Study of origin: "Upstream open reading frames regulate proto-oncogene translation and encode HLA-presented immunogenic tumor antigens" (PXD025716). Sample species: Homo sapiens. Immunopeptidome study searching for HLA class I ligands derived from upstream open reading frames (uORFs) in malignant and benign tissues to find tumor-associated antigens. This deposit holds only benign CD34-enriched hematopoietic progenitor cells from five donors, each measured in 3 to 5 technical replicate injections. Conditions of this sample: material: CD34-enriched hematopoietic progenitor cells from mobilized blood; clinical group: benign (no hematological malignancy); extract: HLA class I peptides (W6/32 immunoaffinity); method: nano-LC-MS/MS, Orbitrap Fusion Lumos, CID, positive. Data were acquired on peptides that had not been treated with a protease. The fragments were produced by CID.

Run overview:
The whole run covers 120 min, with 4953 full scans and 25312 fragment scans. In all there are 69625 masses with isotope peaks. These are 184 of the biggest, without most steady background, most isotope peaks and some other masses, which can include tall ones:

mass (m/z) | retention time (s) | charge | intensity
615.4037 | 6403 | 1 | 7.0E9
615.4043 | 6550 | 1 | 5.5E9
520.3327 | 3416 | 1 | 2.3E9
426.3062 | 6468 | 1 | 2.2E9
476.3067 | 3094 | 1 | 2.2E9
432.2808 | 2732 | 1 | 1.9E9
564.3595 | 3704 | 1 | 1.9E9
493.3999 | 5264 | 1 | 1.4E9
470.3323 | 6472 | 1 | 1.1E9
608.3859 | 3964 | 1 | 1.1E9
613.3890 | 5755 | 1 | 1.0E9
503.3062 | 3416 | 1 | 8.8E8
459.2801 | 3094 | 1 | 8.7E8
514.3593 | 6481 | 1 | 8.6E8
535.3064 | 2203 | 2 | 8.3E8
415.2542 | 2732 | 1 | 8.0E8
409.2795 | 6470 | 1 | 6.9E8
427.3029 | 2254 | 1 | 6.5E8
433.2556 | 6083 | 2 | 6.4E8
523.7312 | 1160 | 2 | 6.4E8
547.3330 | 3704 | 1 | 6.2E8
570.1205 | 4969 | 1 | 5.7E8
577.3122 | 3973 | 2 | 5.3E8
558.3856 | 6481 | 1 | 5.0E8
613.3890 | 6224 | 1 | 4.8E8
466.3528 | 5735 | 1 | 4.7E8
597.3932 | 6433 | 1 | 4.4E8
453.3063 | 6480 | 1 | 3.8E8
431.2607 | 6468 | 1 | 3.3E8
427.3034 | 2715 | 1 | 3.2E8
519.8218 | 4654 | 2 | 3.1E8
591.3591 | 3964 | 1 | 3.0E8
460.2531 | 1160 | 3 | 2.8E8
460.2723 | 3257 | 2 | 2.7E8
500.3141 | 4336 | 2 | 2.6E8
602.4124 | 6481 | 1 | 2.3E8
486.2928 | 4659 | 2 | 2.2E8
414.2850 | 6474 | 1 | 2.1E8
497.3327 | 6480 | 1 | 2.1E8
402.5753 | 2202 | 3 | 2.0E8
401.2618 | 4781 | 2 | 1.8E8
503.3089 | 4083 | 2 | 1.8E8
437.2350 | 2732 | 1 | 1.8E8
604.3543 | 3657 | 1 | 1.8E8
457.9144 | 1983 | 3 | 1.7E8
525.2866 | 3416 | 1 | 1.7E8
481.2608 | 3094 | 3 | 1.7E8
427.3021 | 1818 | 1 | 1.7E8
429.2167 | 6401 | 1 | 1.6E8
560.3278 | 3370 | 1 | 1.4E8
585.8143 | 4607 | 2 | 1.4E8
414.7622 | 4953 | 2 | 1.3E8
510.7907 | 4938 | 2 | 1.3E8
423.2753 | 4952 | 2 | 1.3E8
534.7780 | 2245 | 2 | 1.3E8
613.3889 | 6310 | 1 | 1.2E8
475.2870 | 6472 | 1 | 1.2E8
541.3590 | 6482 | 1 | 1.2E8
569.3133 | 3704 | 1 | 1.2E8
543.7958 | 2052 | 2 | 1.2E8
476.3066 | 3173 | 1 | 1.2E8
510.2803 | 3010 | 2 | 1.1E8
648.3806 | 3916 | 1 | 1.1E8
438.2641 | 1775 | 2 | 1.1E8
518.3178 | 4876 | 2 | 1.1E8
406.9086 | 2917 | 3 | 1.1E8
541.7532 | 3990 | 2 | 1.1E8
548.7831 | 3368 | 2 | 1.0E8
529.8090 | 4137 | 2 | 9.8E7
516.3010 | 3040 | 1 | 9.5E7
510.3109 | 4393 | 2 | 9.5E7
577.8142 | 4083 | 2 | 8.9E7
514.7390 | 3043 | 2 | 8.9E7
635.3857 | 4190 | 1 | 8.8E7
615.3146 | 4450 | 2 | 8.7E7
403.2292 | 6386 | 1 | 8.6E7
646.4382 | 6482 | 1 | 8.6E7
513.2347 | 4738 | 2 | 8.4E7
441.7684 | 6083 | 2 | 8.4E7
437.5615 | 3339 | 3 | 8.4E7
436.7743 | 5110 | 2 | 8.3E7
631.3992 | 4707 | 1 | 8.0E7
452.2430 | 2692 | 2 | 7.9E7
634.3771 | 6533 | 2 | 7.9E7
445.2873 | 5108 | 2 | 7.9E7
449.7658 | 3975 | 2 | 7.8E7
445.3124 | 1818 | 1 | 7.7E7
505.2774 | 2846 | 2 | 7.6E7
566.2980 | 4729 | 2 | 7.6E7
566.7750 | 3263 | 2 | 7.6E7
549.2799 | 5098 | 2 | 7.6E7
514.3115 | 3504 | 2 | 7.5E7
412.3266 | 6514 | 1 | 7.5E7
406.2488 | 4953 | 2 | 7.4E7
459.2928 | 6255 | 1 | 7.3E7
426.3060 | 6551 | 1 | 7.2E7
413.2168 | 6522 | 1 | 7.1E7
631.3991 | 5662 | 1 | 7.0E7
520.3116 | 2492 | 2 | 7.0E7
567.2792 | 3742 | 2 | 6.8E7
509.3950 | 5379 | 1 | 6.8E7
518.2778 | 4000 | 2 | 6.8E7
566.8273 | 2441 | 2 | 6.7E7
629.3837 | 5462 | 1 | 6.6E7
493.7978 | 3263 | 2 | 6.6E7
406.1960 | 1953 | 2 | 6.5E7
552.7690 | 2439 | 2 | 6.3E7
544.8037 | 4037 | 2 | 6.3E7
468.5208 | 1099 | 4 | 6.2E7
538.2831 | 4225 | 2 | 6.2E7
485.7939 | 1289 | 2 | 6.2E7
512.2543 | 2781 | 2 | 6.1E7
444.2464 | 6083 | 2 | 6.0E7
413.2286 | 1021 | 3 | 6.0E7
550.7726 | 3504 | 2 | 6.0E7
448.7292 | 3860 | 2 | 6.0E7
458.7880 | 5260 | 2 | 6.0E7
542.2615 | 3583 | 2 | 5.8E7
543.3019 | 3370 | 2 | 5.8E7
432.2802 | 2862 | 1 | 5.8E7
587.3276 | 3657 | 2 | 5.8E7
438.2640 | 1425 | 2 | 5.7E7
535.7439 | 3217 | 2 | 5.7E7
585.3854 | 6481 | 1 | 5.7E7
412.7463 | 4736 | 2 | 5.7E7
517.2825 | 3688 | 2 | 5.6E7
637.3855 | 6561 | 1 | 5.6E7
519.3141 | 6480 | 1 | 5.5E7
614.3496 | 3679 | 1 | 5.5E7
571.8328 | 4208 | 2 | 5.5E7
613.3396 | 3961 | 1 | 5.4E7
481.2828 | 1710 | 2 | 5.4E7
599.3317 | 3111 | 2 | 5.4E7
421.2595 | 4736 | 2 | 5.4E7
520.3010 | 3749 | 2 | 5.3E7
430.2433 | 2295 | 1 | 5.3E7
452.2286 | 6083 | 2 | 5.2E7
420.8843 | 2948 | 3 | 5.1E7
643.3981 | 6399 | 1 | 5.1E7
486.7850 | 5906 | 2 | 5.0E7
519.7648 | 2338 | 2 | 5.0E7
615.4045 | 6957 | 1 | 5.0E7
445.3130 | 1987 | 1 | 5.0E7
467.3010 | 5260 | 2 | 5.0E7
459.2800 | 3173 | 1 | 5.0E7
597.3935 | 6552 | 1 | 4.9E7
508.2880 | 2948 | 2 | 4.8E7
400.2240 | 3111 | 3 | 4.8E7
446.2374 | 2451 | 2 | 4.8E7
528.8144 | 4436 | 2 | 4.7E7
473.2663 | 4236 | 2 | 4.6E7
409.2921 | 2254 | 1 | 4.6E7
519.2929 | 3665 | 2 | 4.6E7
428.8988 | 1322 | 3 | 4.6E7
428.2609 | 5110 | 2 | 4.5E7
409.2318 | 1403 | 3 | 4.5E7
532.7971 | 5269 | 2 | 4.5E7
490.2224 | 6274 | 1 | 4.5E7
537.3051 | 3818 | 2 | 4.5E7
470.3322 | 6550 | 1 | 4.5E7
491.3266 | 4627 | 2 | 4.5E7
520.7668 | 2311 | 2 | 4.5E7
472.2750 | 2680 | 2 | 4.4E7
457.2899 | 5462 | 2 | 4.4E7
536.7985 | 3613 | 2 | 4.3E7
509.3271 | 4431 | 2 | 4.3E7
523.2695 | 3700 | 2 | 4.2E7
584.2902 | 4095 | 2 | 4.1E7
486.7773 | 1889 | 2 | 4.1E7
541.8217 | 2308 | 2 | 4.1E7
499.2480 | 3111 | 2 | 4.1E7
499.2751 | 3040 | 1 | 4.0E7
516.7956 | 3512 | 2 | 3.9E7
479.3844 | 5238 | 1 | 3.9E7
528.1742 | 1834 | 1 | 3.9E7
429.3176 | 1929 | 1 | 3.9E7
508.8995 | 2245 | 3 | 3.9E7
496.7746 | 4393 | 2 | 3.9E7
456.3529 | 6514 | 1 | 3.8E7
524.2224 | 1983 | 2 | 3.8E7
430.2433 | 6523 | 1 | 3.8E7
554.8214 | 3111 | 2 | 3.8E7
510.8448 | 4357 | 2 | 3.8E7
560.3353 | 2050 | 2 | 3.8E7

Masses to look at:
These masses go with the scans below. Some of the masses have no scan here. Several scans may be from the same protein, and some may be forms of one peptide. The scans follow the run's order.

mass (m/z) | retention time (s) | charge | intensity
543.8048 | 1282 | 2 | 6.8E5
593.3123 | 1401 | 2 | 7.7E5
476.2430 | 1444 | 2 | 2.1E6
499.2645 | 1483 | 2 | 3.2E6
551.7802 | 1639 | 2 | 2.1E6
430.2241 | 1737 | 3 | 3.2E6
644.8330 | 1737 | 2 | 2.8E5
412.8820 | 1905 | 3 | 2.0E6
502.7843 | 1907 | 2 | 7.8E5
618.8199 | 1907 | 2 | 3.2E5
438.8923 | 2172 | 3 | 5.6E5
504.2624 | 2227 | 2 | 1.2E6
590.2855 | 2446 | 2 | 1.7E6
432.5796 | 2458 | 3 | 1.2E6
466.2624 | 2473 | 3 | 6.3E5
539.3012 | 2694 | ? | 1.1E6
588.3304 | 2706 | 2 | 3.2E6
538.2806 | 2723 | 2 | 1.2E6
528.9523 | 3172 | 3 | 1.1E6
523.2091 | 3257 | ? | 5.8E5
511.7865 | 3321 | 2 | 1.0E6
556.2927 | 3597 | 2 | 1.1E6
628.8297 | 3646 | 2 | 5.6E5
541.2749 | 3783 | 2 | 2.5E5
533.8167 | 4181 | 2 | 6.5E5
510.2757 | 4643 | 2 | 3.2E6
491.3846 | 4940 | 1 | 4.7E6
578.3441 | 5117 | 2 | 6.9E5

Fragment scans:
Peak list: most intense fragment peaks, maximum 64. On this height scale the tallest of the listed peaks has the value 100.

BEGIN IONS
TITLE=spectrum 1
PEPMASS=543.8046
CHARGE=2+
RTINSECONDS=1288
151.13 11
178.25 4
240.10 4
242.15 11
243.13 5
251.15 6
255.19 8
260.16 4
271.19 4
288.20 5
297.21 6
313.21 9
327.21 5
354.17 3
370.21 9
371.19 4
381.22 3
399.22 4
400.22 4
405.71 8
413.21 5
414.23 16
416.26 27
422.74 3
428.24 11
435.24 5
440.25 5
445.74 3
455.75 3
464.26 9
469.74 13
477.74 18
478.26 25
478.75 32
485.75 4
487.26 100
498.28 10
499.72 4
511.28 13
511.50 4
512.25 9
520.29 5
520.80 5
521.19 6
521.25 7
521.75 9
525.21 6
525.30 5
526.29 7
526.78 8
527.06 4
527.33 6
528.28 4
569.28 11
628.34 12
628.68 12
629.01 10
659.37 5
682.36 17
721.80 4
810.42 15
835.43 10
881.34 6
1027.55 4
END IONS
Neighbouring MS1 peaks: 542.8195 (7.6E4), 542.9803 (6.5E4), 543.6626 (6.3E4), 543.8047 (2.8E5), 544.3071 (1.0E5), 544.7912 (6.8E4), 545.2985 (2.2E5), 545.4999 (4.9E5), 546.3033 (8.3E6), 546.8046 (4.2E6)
Best hit: RRDSALQQL 99%
Source protein: Centrosomal protein of 85 kDa (CEP85, Q6P2H3)
Fragment ions: 260.16 = y2, 659.37 = y6, 313.21 = b2, 428.24 = b3, 414.23 = b7²⁺, 478.26 = b8²⁺, 242.15 = y2-H2O, 243.13 = y2-NH3, 370.21 = y3-H2O, 371.19 = y3-NH3, 569.28 = b5-NH3, 682.36 = b6-NH3, 810.42 = b7-NH3, 405.71 = b7-NH3²⁺, 469.74 = b8-NH3²⁺, 400.22 = int. SALQ

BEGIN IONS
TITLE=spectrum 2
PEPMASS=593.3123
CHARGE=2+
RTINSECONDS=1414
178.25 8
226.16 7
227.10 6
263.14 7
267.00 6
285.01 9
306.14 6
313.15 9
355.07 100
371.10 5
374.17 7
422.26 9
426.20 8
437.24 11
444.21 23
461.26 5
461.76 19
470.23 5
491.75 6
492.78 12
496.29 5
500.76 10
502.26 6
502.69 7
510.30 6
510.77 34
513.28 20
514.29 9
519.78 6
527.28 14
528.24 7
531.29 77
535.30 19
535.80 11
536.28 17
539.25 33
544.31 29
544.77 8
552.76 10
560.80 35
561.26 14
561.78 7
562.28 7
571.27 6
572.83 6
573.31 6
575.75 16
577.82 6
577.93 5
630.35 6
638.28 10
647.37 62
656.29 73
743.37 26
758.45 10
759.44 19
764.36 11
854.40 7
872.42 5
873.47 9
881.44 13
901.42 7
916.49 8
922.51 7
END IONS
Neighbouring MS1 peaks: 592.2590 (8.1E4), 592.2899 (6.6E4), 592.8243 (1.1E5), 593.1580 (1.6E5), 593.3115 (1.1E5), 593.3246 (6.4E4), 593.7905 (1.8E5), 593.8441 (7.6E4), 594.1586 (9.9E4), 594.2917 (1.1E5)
Best hit: KRHPQPEFF 99%
Source protein: PML-RARA-regulated adapter molecule 1 (PRAM1, Q96QH2)
Fragment ions: 313.15 = y2, 539.25 = y4, 764.36 = y6, 901.42 = y7, 422.26 = b3, 647.37 = b5, 873.47 = b7, 437.24 = b7²⁺, 510.77 = b8²⁺, 630.35 = b5-NH3, 502.26 = b8-NH3²⁺, 374.17 = int. PEF

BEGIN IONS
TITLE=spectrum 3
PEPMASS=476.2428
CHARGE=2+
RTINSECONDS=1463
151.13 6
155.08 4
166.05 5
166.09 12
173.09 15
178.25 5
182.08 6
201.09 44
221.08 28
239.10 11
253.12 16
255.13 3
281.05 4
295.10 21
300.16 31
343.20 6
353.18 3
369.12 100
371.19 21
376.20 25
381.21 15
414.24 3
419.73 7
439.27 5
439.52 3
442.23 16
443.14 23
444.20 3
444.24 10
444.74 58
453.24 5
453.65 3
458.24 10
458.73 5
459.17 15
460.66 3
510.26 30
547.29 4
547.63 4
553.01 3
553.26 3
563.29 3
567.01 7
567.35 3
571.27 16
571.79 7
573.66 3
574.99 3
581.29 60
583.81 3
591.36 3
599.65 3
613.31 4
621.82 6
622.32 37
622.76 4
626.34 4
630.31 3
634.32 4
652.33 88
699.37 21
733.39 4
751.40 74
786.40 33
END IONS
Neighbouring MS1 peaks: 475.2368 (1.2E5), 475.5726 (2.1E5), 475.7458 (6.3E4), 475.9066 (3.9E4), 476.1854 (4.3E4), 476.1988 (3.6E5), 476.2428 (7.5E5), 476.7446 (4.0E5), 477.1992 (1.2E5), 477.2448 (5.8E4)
Best hit: AEVAAEKSF 99%
Source protein: Pre-mRNA-splicing factor RBM22 (RBM22, Q9NW64)
Fragment ions: 166.09 = y1, 253.12 = y2, 381.21 = y3, 510.26 = y4, 581.29 = y5, 652.33 = y6, 751.40 = y7, 376.20 = y7²⁺, 201.09 = b2, 300.16 = b3, 371.19 = b4, 442.23 = b5, 571.27 = b6, 699.37 = b7, 786.40 = b8, 563.29 = y5-H2O, 634.32 = y6-H2O, 733.39 = y7-H2O, 353.18 = b4-H2O, 553.26 = b6-H2O, 173.09 = a2, 343.20 = a4, 414.24 = a5

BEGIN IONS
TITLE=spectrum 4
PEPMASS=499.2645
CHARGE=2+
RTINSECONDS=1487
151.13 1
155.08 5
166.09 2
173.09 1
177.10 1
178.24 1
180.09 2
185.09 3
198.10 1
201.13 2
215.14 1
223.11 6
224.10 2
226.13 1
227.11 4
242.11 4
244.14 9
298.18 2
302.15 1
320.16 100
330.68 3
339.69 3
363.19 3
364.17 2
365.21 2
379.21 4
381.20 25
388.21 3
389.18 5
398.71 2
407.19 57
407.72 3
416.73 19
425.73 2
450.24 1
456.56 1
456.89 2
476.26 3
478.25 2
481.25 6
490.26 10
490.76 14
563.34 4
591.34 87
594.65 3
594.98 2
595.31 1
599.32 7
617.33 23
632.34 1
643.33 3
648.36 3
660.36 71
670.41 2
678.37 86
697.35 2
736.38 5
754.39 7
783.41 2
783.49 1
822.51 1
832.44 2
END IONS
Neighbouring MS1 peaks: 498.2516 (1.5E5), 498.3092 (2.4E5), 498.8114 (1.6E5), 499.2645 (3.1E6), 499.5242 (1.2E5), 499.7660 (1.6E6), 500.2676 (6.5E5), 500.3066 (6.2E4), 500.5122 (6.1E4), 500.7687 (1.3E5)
Best hit: SRHPLSPGF 99%
Source protein: PML-RARA-regulated adapter molecule 1 (PRAM1, Q96QH2)
Fragment ions: 166.09 = y1, 223.11 = y2, 320.16 = y3, 407.19 = y4, 617.33 = y6, 754.39 = y7, 244.14 = b2, 381.20 = b3, 478.25 = b4, 591.34 = b5, 678.37 = b6, 339.69 = b6²⁺, 388.21 = b7²⁺, 832.44 = b8, 416.73 = b8²⁺, 302.15 = y3-H2O, 389.18 = y4-H2O, 599.32 = y6-H2O, 736.38 = y7-H2O, 226.13 = b2-H2O, 227.11 = b2-NH3, 363.19 = b3-H2O, 364.17 = b3-NH3, 660.36 = b6-H2O, 330.68 = b6-H2O²⁺, 379.21 = b7-H2O²⁺, 407.72 = b8-H2O²⁺, 563.34 = a5, 490.26 = precursor-H2O²⁺, 155.08 = int. PG, 185.09 = int. SP, 224.10 = int. SPG-H2O, 242.11 = int. SPG, 298.18 = int. PLS

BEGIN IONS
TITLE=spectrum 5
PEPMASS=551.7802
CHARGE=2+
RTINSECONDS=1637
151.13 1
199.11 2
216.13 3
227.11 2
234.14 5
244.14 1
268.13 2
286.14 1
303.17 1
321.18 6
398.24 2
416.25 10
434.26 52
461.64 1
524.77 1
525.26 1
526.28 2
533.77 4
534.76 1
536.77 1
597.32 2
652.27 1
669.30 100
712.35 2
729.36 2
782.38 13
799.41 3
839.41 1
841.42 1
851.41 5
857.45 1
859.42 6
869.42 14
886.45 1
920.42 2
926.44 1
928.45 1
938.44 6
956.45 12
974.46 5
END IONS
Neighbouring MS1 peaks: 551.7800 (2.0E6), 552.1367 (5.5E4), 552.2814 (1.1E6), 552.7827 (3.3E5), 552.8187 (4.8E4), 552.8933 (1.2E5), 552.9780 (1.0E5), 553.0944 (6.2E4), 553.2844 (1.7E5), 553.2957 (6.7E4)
Best hit: SRFYDLSSK 99%
Source protein: 26S proteasome non-ATPase regulatory subunit 13 (PSMD13, Q9UNM6)
Fragment ions: 234.14 = y2, 321.18 = y3, 434.26 = y4, 712.35 = y6, 859.42 = y7, 244.14 = b2, 669.30 = b5, 782.38 = b6, 869.42 = b7, 956.45 = b8, 216.13 = y2-H2O, 303.17 = y3-H2O, 416.25 = y4-H2O, 227.11 = b2-NH3, 652.27 = b5-NH3, 851.41 = b7-H2O, 938.44 = b8-H2O, 841.42 = a7, 928.45 = a8

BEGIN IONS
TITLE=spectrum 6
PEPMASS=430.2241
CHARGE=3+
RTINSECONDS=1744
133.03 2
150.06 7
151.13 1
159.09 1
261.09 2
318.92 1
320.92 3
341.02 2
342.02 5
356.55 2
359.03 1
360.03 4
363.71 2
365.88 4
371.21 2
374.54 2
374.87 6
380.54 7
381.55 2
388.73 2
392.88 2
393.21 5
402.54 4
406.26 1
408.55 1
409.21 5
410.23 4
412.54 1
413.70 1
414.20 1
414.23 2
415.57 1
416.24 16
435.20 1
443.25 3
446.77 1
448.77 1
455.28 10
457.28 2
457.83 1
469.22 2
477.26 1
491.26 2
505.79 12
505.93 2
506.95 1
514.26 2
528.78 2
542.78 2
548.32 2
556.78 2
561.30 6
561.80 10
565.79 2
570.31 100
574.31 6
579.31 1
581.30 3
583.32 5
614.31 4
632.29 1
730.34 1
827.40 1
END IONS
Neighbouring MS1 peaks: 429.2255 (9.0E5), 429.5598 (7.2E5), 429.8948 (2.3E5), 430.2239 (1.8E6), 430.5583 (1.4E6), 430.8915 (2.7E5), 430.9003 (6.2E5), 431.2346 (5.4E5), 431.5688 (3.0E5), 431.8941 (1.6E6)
Best hit: RRYHILGNEM 90%
Source protein: Kelch-like protein 24 (KLHL24, Q6TFL4)
Fragment ions: 150.06 = y1, 363.71 = b5²⁺, 448.77 = b7²⁺, 505.79 = b8²⁺, 570.31 = b9²⁺, 261.09 = y2-H2O, 561.30 = b9-H2O²⁺, 561.80 = b9-NH3²⁺, 414.20 = int. LGNE

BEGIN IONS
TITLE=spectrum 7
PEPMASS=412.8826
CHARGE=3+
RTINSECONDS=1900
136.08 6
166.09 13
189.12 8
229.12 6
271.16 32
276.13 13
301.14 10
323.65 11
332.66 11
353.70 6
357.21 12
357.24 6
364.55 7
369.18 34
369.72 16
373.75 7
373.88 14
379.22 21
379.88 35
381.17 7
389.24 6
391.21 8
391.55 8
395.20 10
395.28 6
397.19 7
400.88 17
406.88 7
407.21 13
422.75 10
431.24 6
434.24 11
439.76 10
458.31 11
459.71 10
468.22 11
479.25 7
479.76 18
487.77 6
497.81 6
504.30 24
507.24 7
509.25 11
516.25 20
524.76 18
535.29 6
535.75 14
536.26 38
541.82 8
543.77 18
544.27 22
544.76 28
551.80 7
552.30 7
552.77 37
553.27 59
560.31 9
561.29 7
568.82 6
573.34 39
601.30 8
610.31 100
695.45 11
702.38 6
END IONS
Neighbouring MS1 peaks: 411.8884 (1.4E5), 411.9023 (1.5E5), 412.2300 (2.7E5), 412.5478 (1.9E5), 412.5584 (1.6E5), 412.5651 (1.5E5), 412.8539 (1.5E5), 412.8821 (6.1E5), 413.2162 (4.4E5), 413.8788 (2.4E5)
Best hit: QRYSEDRIGL 99%
Source protein: SUN domain-containing protein 2 (SUN2, Q9UH99)
Fragment ions: 189.12 = y2, 458.31 = y4, 573.34 = y5, 702.38 = y6, 332.66 = b5²⁺, 468.22 = b7²⁺, 524.76 = b8²⁺, 553.27 = b9²⁺, 323.65 = b5-H2O²⁺, 381.17 = b6-H2O²⁺, 459.71 = b7-NH3²⁺, 516.25 = b8-NH3²⁺, 544.27 = b9-H2O²⁺, 544.76 = b9-NH3²⁺, 406.88 = precursor-H2O³⁺, 136.08 = immonium Y

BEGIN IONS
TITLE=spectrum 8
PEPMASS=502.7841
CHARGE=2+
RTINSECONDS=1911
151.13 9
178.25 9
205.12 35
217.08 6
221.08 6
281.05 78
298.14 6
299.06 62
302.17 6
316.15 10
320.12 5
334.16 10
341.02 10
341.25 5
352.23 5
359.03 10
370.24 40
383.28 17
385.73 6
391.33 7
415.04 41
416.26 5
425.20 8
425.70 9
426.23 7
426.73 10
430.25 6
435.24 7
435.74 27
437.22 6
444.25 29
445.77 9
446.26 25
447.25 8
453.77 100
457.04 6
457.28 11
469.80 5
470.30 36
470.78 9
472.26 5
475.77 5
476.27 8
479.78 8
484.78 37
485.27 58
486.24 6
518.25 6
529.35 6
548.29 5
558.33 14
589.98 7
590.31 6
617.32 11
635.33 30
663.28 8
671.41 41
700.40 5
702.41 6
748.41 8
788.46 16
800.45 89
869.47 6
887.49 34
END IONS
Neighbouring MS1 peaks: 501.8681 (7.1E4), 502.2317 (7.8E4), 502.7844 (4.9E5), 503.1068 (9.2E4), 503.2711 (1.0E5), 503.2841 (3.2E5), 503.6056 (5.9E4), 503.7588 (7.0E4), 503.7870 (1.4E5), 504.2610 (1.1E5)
Best hit: KQISTLESV 99%
Source protein: E3 UFM1-protein ligase 1 (UFL1, O94874)
Fragment ions: 205.12 = y2, 334.16 = y3, 447.25 = y4, 548.29 = y5, 635.33 = y6, 748.41 = y7, 370.24 = b3, 457.28 = b4, 558.33 = b5, 671.41 = b6, 800.45 = b7, 887.49 = b8, 444.25 = b8²⁺, 316.15 = y3-H2O, 617.32 = y6-H2O, 352.23 = b3-H2O, 869.47 = b8-H2O, 435.24 = b8-H2O²⁺, 302.17 = int. IST

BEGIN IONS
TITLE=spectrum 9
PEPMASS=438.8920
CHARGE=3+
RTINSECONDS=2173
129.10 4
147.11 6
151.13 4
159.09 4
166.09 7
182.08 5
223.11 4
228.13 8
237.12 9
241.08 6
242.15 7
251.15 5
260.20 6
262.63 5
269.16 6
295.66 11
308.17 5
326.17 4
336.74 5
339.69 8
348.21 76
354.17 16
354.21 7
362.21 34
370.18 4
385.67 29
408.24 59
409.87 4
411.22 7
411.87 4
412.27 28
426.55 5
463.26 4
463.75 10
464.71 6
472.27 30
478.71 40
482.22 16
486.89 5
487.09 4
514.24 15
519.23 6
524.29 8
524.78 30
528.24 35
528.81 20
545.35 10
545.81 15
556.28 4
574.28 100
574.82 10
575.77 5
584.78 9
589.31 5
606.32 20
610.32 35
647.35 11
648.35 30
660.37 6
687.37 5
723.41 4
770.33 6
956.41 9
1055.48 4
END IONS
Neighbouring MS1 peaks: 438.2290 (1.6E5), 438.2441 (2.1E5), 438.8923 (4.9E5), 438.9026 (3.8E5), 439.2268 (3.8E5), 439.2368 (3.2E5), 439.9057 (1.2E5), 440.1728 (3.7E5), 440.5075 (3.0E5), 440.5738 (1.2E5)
Best hit: HRTEMDWVLK 99%
Source protein: Heterogeneous nuclear ribonucleoprotein F (HNRNPF, P52597)
Fragment ions: 147.11 = y1, 260.20 = y2, 545.35 = y4, 660.37 = y5, 589.31 = y9²⁺, 262.63 = b4²⁺, 770.33 = b6, 385.67 = b6²⁺, 956.41 = b7, 478.71 = b7²⁺, 1055.48 = b8, 528.24 = b8²⁺, 584.78 = b9²⁺, 129.10 = y1-H2O, 519.23 = b8-H2O²⁺, 575.77 = b9-H2O²⁺, 159.09 = immonium W

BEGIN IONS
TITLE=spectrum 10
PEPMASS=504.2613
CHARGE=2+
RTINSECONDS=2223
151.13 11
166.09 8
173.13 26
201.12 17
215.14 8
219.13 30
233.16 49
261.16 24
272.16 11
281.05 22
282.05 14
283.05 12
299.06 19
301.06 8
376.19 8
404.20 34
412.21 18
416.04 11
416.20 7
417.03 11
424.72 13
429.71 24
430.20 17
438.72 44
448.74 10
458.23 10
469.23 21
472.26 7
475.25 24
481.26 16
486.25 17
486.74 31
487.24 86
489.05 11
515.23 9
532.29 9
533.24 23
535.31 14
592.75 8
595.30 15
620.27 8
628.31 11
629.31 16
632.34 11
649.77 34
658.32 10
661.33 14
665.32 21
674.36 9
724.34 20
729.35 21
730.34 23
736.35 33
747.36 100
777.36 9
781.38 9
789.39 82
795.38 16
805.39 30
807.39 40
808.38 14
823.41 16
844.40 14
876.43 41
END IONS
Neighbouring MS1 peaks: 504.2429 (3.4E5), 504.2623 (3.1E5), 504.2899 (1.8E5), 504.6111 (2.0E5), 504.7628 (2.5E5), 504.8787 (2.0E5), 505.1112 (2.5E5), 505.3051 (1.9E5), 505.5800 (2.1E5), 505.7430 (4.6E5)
Best hit: FLDREQSI 99%
Source protein: Cytosolic Fe-S cluster assembly factor NUBP2 (NUBP2, Q9Y5Y2)
Fragment ions: 219.13 = y2, 632.34 = y5, 747.36 = y6, 261.16 = b2, 376.19 = b3, 532.29 = b4, 661.33 = b5, 789.39 = b6, 876.43 = b7, 438.72 = b7²⁺, 201.12 = y2-H2O, 458.23 = y4-H2O, 729.35 = y6-H2O, 730.34 = y6-NH3, 429.71 = b7-H2O²⁺, 430.20 = b7-NH3²⁺, 233.16 = a2
Probable second peptide in the scan: GEVEGHPVW, 2+, precursor 505.24. Ions: 595.30 = y5, 724.34 = y6, 805.39 = b8, 823.41 = y7

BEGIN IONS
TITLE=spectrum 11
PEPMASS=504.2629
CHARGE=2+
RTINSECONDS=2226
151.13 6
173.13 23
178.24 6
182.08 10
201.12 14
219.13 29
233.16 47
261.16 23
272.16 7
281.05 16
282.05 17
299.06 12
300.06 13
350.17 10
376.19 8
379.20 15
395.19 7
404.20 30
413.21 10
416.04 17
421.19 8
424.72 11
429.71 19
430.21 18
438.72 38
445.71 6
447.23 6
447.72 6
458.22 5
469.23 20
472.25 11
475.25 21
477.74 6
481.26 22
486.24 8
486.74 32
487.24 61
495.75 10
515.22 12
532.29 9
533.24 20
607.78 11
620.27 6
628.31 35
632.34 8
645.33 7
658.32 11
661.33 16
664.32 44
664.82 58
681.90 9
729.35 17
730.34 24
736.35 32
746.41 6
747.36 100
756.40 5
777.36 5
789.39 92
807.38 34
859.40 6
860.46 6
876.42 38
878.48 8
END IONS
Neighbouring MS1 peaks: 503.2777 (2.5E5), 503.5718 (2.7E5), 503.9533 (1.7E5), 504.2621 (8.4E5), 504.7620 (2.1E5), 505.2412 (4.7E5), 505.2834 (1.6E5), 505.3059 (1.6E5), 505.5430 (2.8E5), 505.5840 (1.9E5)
Same precursor as scan 10 and at about the same time. The peaks in common include scan 10's b4, b5, b6, b7, b7²⁺, y2, y5 and y6.
Best hit: FLDREQSI 99%
Source protein: Cytosolic Fe-S cluster assembly factor NUBP2 (NUBP2, Q9Y5Y2)
Fragment ions: 219.13 = y2, 632.34 = y5, 747.36 = y6, 261.16 = b2, 376.19 = b3, 532.29 = b4, 661.33 = b5, 789.39 = b6, 395.19 = b6²⁺, 876.42 = b7, 438.72 = b7²⁺, 201.12 = y2-H2O, 458.22 = y4-H2O, 729.35 = y6-H2O, 730.34 = y6-NH3, 429.71 = b7-H2O²⁺, 430.21 = b7-NH3²⁺, 233.16 = a2, 495.75 = precursor-NH3²⁺

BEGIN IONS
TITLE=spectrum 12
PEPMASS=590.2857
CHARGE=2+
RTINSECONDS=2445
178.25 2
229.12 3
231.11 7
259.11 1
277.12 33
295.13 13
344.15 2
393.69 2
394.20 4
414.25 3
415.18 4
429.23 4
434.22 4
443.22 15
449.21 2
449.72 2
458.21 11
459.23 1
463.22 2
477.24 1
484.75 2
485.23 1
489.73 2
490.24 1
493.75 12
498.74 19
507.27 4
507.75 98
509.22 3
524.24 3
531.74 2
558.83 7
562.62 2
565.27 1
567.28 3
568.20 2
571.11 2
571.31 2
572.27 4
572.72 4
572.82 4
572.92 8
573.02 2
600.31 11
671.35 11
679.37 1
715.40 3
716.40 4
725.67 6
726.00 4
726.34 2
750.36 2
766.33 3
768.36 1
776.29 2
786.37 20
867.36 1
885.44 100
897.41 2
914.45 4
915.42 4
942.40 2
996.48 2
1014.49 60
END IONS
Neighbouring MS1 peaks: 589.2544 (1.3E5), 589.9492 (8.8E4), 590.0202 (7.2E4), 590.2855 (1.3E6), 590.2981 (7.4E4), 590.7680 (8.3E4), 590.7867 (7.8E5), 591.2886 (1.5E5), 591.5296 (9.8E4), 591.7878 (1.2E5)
Best hit: GRVTGEADVEF 99%
Source protein: Heterogeneous nuclear ribonucleoprotein F (HNRNPF, P52597) (or a close relative)
Fragment ions: 295.13 = y2, 394.20 = y3, 509.22 = y4, 766.33 = y7, 414.25 = b4, 600.31 = b6, 671.35 = b7, 786.37 = b8, 393.69 = b8²⁺, 885.44 = b9, 443.22 = b9²⁺, 1014.49 = b10, 507.75 = b10²⁺, 277.12 = y2-H2O, 768.36 = b8-H2O, 434.22 = b9-H2O²⁺, 996.48 = b10-H2O, 498.74 = b10-H2O²⁺, 229.12 = int. VE, 344.15 = int. DVE, 415.18 = int. EADV

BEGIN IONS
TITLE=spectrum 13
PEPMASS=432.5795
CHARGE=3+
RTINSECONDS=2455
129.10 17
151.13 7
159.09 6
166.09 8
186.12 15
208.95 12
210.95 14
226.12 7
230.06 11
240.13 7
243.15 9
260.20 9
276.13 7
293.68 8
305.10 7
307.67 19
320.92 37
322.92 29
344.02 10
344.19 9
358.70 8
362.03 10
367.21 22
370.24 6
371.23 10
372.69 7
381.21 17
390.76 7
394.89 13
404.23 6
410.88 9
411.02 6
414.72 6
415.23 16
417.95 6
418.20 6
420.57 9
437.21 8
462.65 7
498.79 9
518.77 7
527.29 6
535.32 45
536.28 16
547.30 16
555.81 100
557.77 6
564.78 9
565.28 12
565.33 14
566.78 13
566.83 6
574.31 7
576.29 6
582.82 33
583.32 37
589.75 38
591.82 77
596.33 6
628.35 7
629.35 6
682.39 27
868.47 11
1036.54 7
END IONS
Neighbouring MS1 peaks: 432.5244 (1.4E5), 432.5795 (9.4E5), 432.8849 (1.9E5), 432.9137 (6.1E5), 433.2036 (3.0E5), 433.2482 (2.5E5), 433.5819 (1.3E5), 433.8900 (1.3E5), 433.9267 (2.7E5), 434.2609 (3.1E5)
Best hit: GKNKWFFQKL 99%
Source protein: Large ribosomal subunit protein eL27 (RPL27, P61353)
Fragment ions: 260.20 = y2, 535.32 = y4, 682.39 = y5, 868.47 = y6, 498.79 = y7²⁺, 555.81 = y8²⁺, 186.12 = b2, 307.67 = b5²⁺, 381.21 = b6²⁺, 1036.54 = b8, 518.77 = b8²⁺, 582.82 = b9²⁺, 370.24 = y3-H2O, 371.23 = y3-NH3, 547.30 = y8-NH3²⁺, 596.33 = b5-H2O, 372.69 = b6-NH3²⁺, 574.31 = b9-NH3²⁺, 404.23 = int. FQK, 576.29 = int. NKWF, 159.09 = immonium W, 583.32 = b9²⁺ iso1

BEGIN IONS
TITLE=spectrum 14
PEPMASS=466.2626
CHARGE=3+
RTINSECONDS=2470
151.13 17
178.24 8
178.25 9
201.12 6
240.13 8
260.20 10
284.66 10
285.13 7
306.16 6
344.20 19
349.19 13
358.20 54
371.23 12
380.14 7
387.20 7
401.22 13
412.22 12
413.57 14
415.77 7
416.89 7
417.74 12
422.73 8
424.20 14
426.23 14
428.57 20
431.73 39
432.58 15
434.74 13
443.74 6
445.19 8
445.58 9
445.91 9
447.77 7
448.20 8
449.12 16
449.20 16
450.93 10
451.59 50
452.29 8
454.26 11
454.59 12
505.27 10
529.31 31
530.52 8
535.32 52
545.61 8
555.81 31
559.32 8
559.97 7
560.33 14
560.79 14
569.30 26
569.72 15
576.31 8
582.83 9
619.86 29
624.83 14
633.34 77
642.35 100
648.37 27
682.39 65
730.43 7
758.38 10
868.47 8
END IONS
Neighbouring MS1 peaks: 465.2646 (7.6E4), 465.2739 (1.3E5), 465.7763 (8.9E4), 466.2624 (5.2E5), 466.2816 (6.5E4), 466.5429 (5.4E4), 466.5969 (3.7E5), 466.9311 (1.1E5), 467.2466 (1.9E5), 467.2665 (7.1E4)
Compared with scan 13, the neutral mass is about 101.05 Da heavier. Shared peaks include that scan's y2, y4, y5, y6 and y8²⁺. Moved by the same mass, divided by the ion's charge: scan 13's b5²⁺ to 358.20 (b6²⁺ here), b6²⁺ to 431.73 (b7²⁺ here), b8²⁺ to 569.30 (b9²⁺ here), b9²⁺ to 633.34 (b10²⁺ here).
Best hit: TGKNKWFFQKL 99%
Source protein: Large ribosomal subunit protein eL27 (RPL27, P61353)
Fragment ions: 260.20 = y2, 535.32 = y4, 682.39 = y5, 868.47 = y6, 434.74 = y6²⁺, 555.81 = y8²⁺, 619.86 = y9²⁺, 413.57 = y9³⁺, 648.37 = y10²⁺, 432.58 = y10³⁺, 401.22 = b4, 529.31 = b5, 358.20 = b6²⁺, 431.73 = b7²⁺, 505.27 = b8²⁺, 569.30 = b9²⁺, 633.34 = b10²⁺, 371.23 = y3-NH3, 426.23 = y6-NH3²⁺, 349.19 = b6-H2O²⁺, 422.73 = b7-H2O²⁺, 560.79 = b9-NH3²⁺, 624.83 = b10-NH3²⁺

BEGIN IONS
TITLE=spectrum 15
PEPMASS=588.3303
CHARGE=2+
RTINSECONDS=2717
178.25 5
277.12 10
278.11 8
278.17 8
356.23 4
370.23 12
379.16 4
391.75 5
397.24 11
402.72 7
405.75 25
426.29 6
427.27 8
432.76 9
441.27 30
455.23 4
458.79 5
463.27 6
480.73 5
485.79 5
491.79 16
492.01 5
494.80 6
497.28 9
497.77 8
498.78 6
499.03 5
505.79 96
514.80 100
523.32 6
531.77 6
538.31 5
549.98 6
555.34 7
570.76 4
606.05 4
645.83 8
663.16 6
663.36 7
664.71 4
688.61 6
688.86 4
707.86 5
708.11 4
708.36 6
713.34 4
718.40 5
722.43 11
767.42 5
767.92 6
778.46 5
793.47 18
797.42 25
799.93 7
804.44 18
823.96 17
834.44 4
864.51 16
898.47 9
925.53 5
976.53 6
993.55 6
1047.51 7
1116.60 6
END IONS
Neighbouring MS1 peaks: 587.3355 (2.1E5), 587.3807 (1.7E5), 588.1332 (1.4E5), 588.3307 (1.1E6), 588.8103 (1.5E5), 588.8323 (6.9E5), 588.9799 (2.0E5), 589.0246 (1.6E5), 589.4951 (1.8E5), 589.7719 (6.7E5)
Best hit: RRLEALAAEF 99%
Source protein: SUN domain-containing protein 2 (SUN2, Q9UH99)
Fragment ions: 426.29 = b3, 555.34 = b4, 370.23 = b6²⁺, 405.75 = b7²⁺, 441.27 = b8²⁺, 505.79 = b9²⁺, 277.12 = y2-H2O, 538.31 = b4-NH3, 722.43 = b6-NH3, 793.47 = b7-NH3, 397.24 = b7-NH3²⁺, 864.51 = b8-NH3, 432.76 = b8-NH3²⁺, 993.55 = b9-NH3, 497.28 = b9-NH3²⁺

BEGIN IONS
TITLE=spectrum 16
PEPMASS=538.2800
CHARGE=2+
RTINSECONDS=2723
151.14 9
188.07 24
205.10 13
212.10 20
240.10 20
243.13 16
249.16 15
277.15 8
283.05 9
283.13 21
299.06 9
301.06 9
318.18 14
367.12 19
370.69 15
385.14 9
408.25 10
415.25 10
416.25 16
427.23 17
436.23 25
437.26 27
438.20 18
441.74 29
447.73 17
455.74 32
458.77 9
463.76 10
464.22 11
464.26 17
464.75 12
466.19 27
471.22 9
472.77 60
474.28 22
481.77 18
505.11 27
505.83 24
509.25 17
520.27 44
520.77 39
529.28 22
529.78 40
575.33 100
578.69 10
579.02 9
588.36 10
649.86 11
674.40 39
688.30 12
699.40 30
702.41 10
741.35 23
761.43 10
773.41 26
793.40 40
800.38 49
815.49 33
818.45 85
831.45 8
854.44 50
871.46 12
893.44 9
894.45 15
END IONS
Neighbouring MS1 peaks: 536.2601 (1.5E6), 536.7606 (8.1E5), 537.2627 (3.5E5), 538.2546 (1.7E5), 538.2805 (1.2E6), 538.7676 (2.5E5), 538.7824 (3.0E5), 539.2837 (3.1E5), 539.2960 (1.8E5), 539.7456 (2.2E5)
Best hit: QEGSVTRLW 99%
Source protein: Transducin beta-like protein 3 (TBL3, Q12788)
Fragment ions: 205.10 = y1, 318.18 = y2, 474.28 = y3, 575.33 = y4, 674.40 = y5, 761.43 = y6, 818.45 = y7, 871.46 = b8, 436.23 = b8²⁺, 240.10 = b2-H2O, 385.14 = b4-NH3, 741.35 = b7-NH3, 370.69 = b7-H2O²⁺, 854.44 = b8-NH3, 427.23 = b8-H2O²⁺, 529.28 = precursor-H2O²⁺

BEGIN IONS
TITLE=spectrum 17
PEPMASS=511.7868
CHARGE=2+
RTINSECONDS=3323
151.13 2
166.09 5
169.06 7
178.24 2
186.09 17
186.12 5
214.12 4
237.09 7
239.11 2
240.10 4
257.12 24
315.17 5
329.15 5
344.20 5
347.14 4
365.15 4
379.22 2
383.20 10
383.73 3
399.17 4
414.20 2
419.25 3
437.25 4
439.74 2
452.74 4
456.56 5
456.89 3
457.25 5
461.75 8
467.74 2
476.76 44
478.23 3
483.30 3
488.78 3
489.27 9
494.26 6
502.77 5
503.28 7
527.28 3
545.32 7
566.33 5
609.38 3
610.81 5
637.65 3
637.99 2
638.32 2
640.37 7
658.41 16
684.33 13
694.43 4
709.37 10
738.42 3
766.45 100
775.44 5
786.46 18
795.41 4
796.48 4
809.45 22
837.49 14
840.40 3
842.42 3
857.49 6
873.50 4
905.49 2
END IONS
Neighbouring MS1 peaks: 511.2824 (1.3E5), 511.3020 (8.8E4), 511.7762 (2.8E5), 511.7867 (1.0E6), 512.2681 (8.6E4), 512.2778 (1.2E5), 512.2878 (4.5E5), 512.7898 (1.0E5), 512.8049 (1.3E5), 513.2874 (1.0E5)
Best hit: NAAPLVKYF 98%
Source protein: Adenylate kinase isoenzyme 5 (AK5, Q9Y6K8)
Fragment ions: 166.09 = y1, 329.15 = y2, 457.25 = y3, 766.45 = y6, 383.73 = y6²⁺, 837.49 = y7, 419.25 = y7²⁺, 186.09 = b2, 257.12 = b3, 566.33 = b6, 694.43 = b7, 857.49 = b8, 169.06 = b2-NH3, 239.11 = b3-H2O, 240.10 = b3-NH3, 503.28 = precursor-NH3²⁺
Probable second peptide in the scan: ARFGLIQSM, 2+, precursor 511.78. Ions: 237.09 = y2, 365.15 = y3, 478.23 = y4, 545.32 = b5, 658.41 = b6, 786.46 = b7, 795.41 = y7, 873.50 = b8

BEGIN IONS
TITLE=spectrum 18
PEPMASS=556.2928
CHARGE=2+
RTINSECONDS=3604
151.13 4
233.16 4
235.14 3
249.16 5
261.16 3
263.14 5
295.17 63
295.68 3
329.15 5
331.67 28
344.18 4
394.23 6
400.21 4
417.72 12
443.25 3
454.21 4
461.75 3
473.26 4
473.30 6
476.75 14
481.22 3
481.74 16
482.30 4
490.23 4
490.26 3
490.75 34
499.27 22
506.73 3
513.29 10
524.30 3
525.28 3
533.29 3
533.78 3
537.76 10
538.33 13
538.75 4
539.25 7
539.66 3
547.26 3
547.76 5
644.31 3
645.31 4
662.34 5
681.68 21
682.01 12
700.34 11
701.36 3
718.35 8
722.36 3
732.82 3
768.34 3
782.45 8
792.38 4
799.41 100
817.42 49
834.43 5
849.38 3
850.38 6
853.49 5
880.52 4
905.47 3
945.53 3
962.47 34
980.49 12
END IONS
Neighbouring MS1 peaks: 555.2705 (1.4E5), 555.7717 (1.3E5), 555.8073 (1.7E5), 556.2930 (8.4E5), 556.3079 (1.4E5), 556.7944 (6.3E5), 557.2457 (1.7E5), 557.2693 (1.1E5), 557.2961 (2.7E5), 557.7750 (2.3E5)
Best hit: EEGRVFVYI 99%
Source protein: Integrin alpha-4 (ITGA4, P13612)
Fragment ions: 295.17 = y2, 394.23 = y3, 853.49 = y7, 718.35 = b6, 817.42 = b7, 980.49 = b8, 490.75 = b8²⁺, 454.21 = b4-H2O, 700.34 = b6-H2O, 799.41 = b7-H2O, 400.21 = b7-H2O²⁺, 962.47 = b8-H2O, 481.74 = b8-H2O²⁺, 235.14 = int. VY-CO, 263.14 = int. VY

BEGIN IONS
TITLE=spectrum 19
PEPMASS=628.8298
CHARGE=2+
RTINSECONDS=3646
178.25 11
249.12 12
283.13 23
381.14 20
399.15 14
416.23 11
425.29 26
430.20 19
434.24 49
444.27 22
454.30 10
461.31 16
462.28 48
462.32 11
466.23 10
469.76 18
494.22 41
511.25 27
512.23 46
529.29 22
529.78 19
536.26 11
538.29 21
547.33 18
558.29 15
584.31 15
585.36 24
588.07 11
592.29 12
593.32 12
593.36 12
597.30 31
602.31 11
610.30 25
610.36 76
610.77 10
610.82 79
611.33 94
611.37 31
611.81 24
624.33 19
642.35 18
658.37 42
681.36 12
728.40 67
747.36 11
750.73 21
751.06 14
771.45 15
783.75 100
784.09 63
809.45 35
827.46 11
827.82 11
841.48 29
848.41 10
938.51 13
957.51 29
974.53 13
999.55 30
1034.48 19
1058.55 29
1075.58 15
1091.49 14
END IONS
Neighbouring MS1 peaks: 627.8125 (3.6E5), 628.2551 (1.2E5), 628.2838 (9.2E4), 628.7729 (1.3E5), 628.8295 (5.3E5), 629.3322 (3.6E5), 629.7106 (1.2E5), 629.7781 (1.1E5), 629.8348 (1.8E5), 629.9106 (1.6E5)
Best hit: QEGTLLGKFTY 99%
Source protein: SUN domain-containing protein 2 (SUN2, Q9UH99)
Fragment ions: 283.13 = y2, 430.20 = y3, 558.29 = y4, 728.40 = y6, 841.48 = y7, 999.55 = y9, 642.35 = b6, 827.46 = b8, 974.53 = b9, 1075.58 = b10, 538.29 = b10²⁺, 597.30 = y5-H2O, 399.15 = b4-NH3, 511.25 = b5-H2O, 512.23 = b5-NH3, 624.33 = b6-H2O, 681.36 = b7-H2O, 809.45 = b8-H2O, 957.51 = b9-NH3, 1058.55 = b10-NH3, 529.29 = b10-H2O²⁺, 529.78 = b10-NH3²⁺, 434.24 = int. GKFT

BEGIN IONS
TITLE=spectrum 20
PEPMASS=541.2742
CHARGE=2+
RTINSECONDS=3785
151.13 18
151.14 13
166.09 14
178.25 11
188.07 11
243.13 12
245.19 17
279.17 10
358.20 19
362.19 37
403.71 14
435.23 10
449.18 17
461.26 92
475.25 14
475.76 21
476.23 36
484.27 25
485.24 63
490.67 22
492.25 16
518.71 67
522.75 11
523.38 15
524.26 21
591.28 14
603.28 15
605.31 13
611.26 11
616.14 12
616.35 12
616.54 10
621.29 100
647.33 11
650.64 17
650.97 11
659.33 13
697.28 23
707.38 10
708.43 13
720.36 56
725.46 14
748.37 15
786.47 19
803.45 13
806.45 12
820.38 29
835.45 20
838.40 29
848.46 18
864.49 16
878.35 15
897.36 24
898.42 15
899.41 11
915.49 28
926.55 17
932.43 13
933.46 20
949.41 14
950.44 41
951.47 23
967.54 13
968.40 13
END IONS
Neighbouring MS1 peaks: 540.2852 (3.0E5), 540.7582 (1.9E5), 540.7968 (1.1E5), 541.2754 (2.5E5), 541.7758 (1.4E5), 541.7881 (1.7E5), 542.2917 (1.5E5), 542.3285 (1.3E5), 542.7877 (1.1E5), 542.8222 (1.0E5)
Best hit: GLYTGEVTEI 99%
Source protein: DNA repair protein RAD51 homolog 4 (RAD51D, O75771)
Fragment ions: 362.19 = y3, 461.26 = y4, 647.33 = y6, 748.37 = y7, 435.23 = b4, 492.25 = b5, 621.29 = b6, 720.36 = b7, 950.44 = b9, 243.13 = y2-H2O, 603.28 = b6-H2O, 932.43 = b9-H2O

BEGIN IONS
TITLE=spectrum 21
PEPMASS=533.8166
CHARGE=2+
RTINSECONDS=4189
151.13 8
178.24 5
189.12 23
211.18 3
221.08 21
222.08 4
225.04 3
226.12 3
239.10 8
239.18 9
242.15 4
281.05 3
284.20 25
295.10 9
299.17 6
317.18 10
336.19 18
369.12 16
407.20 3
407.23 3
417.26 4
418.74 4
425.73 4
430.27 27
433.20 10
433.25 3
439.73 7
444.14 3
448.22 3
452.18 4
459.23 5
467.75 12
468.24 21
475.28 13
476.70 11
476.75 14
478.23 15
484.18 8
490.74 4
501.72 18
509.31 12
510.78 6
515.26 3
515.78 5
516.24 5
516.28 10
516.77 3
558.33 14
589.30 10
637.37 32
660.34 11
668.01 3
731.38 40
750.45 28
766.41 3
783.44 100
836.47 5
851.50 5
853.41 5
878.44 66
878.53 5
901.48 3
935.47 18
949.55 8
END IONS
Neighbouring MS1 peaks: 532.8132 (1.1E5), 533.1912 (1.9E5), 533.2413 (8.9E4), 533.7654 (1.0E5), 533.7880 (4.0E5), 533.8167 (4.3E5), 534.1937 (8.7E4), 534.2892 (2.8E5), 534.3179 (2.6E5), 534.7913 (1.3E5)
Best hit: GLLPQQIQAV 99%
Source protein: SUN domain-containing protein 2 (SUN2, Q9UH99)
Fragment ions: 189.12 = y2, 317.18 = y3, 430.27 = y4, 558.33 = y5, 783.44 = y7, 284.20 = b3, 509.31 = b5, 637.37 = b6, 750.45 = b7, 949.55 = b9, 299.17 = y3-H2O, 766.41 = y7-NH3
Probable second peptide in the scan: RLFDQAFGL, 2+, precursor 533.79. Ions: 336.19 = y3, 407.23 = y4, 417.26 = b3, 660.34 = b5, 731.38 = b6, 935.47 = b8

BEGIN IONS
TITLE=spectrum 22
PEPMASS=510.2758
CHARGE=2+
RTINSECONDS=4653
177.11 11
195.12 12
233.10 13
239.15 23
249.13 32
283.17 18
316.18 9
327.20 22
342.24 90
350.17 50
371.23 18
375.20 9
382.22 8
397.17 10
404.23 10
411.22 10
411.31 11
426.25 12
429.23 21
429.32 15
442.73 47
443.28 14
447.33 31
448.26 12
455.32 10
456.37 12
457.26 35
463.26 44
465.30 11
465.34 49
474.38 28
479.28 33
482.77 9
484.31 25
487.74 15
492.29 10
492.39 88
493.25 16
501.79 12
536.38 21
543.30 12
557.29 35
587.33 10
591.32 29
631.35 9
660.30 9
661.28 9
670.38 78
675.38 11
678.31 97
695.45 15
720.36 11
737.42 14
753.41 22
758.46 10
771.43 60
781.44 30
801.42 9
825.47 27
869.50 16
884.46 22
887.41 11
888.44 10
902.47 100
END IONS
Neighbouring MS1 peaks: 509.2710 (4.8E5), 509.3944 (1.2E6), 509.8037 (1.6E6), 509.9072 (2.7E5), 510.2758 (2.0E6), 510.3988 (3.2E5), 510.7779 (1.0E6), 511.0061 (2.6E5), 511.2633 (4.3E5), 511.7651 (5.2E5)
Best hit: SLVEQLTMV 99%
Source protein: Mediator of RNA polymerase II transcription subunit 24 (MED24, O75448)
Fragment ions: 249.13 = y2, 350.17 = y3, 463.26 = y4, 591.32 = y5, 720.36 = y6, 429.23 = b4, 557.29 = b5, 670.38 = b6, 771.43 = b7, 902.47 = b8, 801.42 = y7-H2O, 411.22 = b4-H2O, 753.41 = b7-H2O, 884.46 = b8-H2O

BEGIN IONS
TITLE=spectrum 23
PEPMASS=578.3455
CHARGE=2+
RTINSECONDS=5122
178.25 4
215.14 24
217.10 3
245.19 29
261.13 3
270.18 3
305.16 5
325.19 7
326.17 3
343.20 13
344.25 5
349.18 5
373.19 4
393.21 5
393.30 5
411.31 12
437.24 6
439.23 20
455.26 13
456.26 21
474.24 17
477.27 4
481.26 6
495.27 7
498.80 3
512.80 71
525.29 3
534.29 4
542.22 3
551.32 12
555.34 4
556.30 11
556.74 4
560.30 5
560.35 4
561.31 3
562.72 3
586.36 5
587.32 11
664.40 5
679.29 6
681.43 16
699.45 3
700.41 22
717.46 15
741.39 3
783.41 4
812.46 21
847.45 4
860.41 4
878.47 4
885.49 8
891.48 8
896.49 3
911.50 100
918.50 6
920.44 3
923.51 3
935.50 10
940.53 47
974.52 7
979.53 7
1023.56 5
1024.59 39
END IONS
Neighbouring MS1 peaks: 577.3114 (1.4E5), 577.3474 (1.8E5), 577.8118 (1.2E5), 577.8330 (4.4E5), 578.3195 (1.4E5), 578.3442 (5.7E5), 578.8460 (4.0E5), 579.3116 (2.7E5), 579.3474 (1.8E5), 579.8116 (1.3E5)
Best hit: KYFPYLVLL 50% / KYFPYLVLI 50%
Source protein: Volume-regulated anion channel subunit LRRC8A (LRRC8A, Q8IWT6) (or a close relative)
Fragment ions (best match): 245.19 = y2, 344.25 = y3, 717.46 = y6, 439.23 = b3, 911.50 = b7, 456.26 = b7²⁺, 1024.59 = b8, 512.80 = b8²⁺, 586.36 = int. PYLVL

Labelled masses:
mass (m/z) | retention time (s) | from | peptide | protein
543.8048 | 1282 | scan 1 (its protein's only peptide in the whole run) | RRDSALQQL | CEP85 (rests on one peptide)
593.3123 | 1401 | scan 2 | KRHPQPEFF | PRAM1
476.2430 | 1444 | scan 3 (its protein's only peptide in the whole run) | AEVAAEKSF | RBM22 (rests on one peptide)
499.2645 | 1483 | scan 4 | SRHPLSPGF | PRAM1
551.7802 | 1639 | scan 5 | SRFYDLSSK | PSMD13
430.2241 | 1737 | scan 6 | RRYHILGNEM | KLHL24
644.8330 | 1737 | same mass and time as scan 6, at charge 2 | RRYHILGNEM | KLHL24
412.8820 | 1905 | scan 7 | QRYSEDRIGL | SUN2
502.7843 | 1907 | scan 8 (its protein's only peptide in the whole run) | KQISTLESV | UFL1 (rests on one peptide)
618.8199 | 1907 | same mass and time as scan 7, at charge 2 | QRYSEDRIGL | SUN2
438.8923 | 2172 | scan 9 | HRTEMDWVLK | HNRNPF
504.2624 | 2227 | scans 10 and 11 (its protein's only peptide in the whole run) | FLDREQSI | NUBP2 (rests on one peptide)
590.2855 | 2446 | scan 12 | GRVTGEADVEF | HNRNPF (or a close relative)
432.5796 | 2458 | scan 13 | GKNKWFFQKL | RPL27
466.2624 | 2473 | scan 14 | TGKNKWFFQKL | RPL27
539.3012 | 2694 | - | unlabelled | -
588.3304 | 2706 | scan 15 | RRLEALAAEF | SUN2
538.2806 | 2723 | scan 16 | QEGSVTRLW | TBL3
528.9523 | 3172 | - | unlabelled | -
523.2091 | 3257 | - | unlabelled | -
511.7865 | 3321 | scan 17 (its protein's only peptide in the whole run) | NAAPLVKYF | AK5 (rests on one peptide)
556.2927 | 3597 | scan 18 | EEGRVFVYI | ITGA4
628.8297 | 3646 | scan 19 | QEGTLLGKFTY | SUN2
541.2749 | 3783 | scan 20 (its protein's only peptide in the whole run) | GLYTGEVTEI | RAD51D (rests on one peptide)
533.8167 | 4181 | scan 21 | GLLPQQIQAV | SUN2
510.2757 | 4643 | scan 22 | SLVEQLTMV | MED24
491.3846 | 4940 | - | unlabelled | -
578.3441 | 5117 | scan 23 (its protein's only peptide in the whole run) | KYFPYLVLL (I or L uncertain) | LRRC8A (or a close relative) (rests on one peptide)

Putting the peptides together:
- Scans 2 and 4: 2 peptides of PML-RARA-regulated adapter molecule 1 (PRAM1, Q96QH2). These scans cover residues 367-375 and 402-410 of its 670 residues.
- Scans 7, 15, 19 and 21: 4 peptides of SUN domain-containing protein 2 (SUN2, Q9UH99). These scans cover residues 285-294, 440-449, 537-546 and 657-667 of its 717 residues.
- Scans 9 and 12: 2 peptides of Heterogeneous nuclear ribonucleoprotein F (HNRNPF, P52597). These scans cover residues 89-98 and 325-335 of its 415 residues. 1 of the peptides could also come from a close relative.
- Scans 13 and 14: 2 peptides of Large ribosomal subunit protein eL27 (RPL27, P61353). These scans cover residues 124-134 of its 136 residues.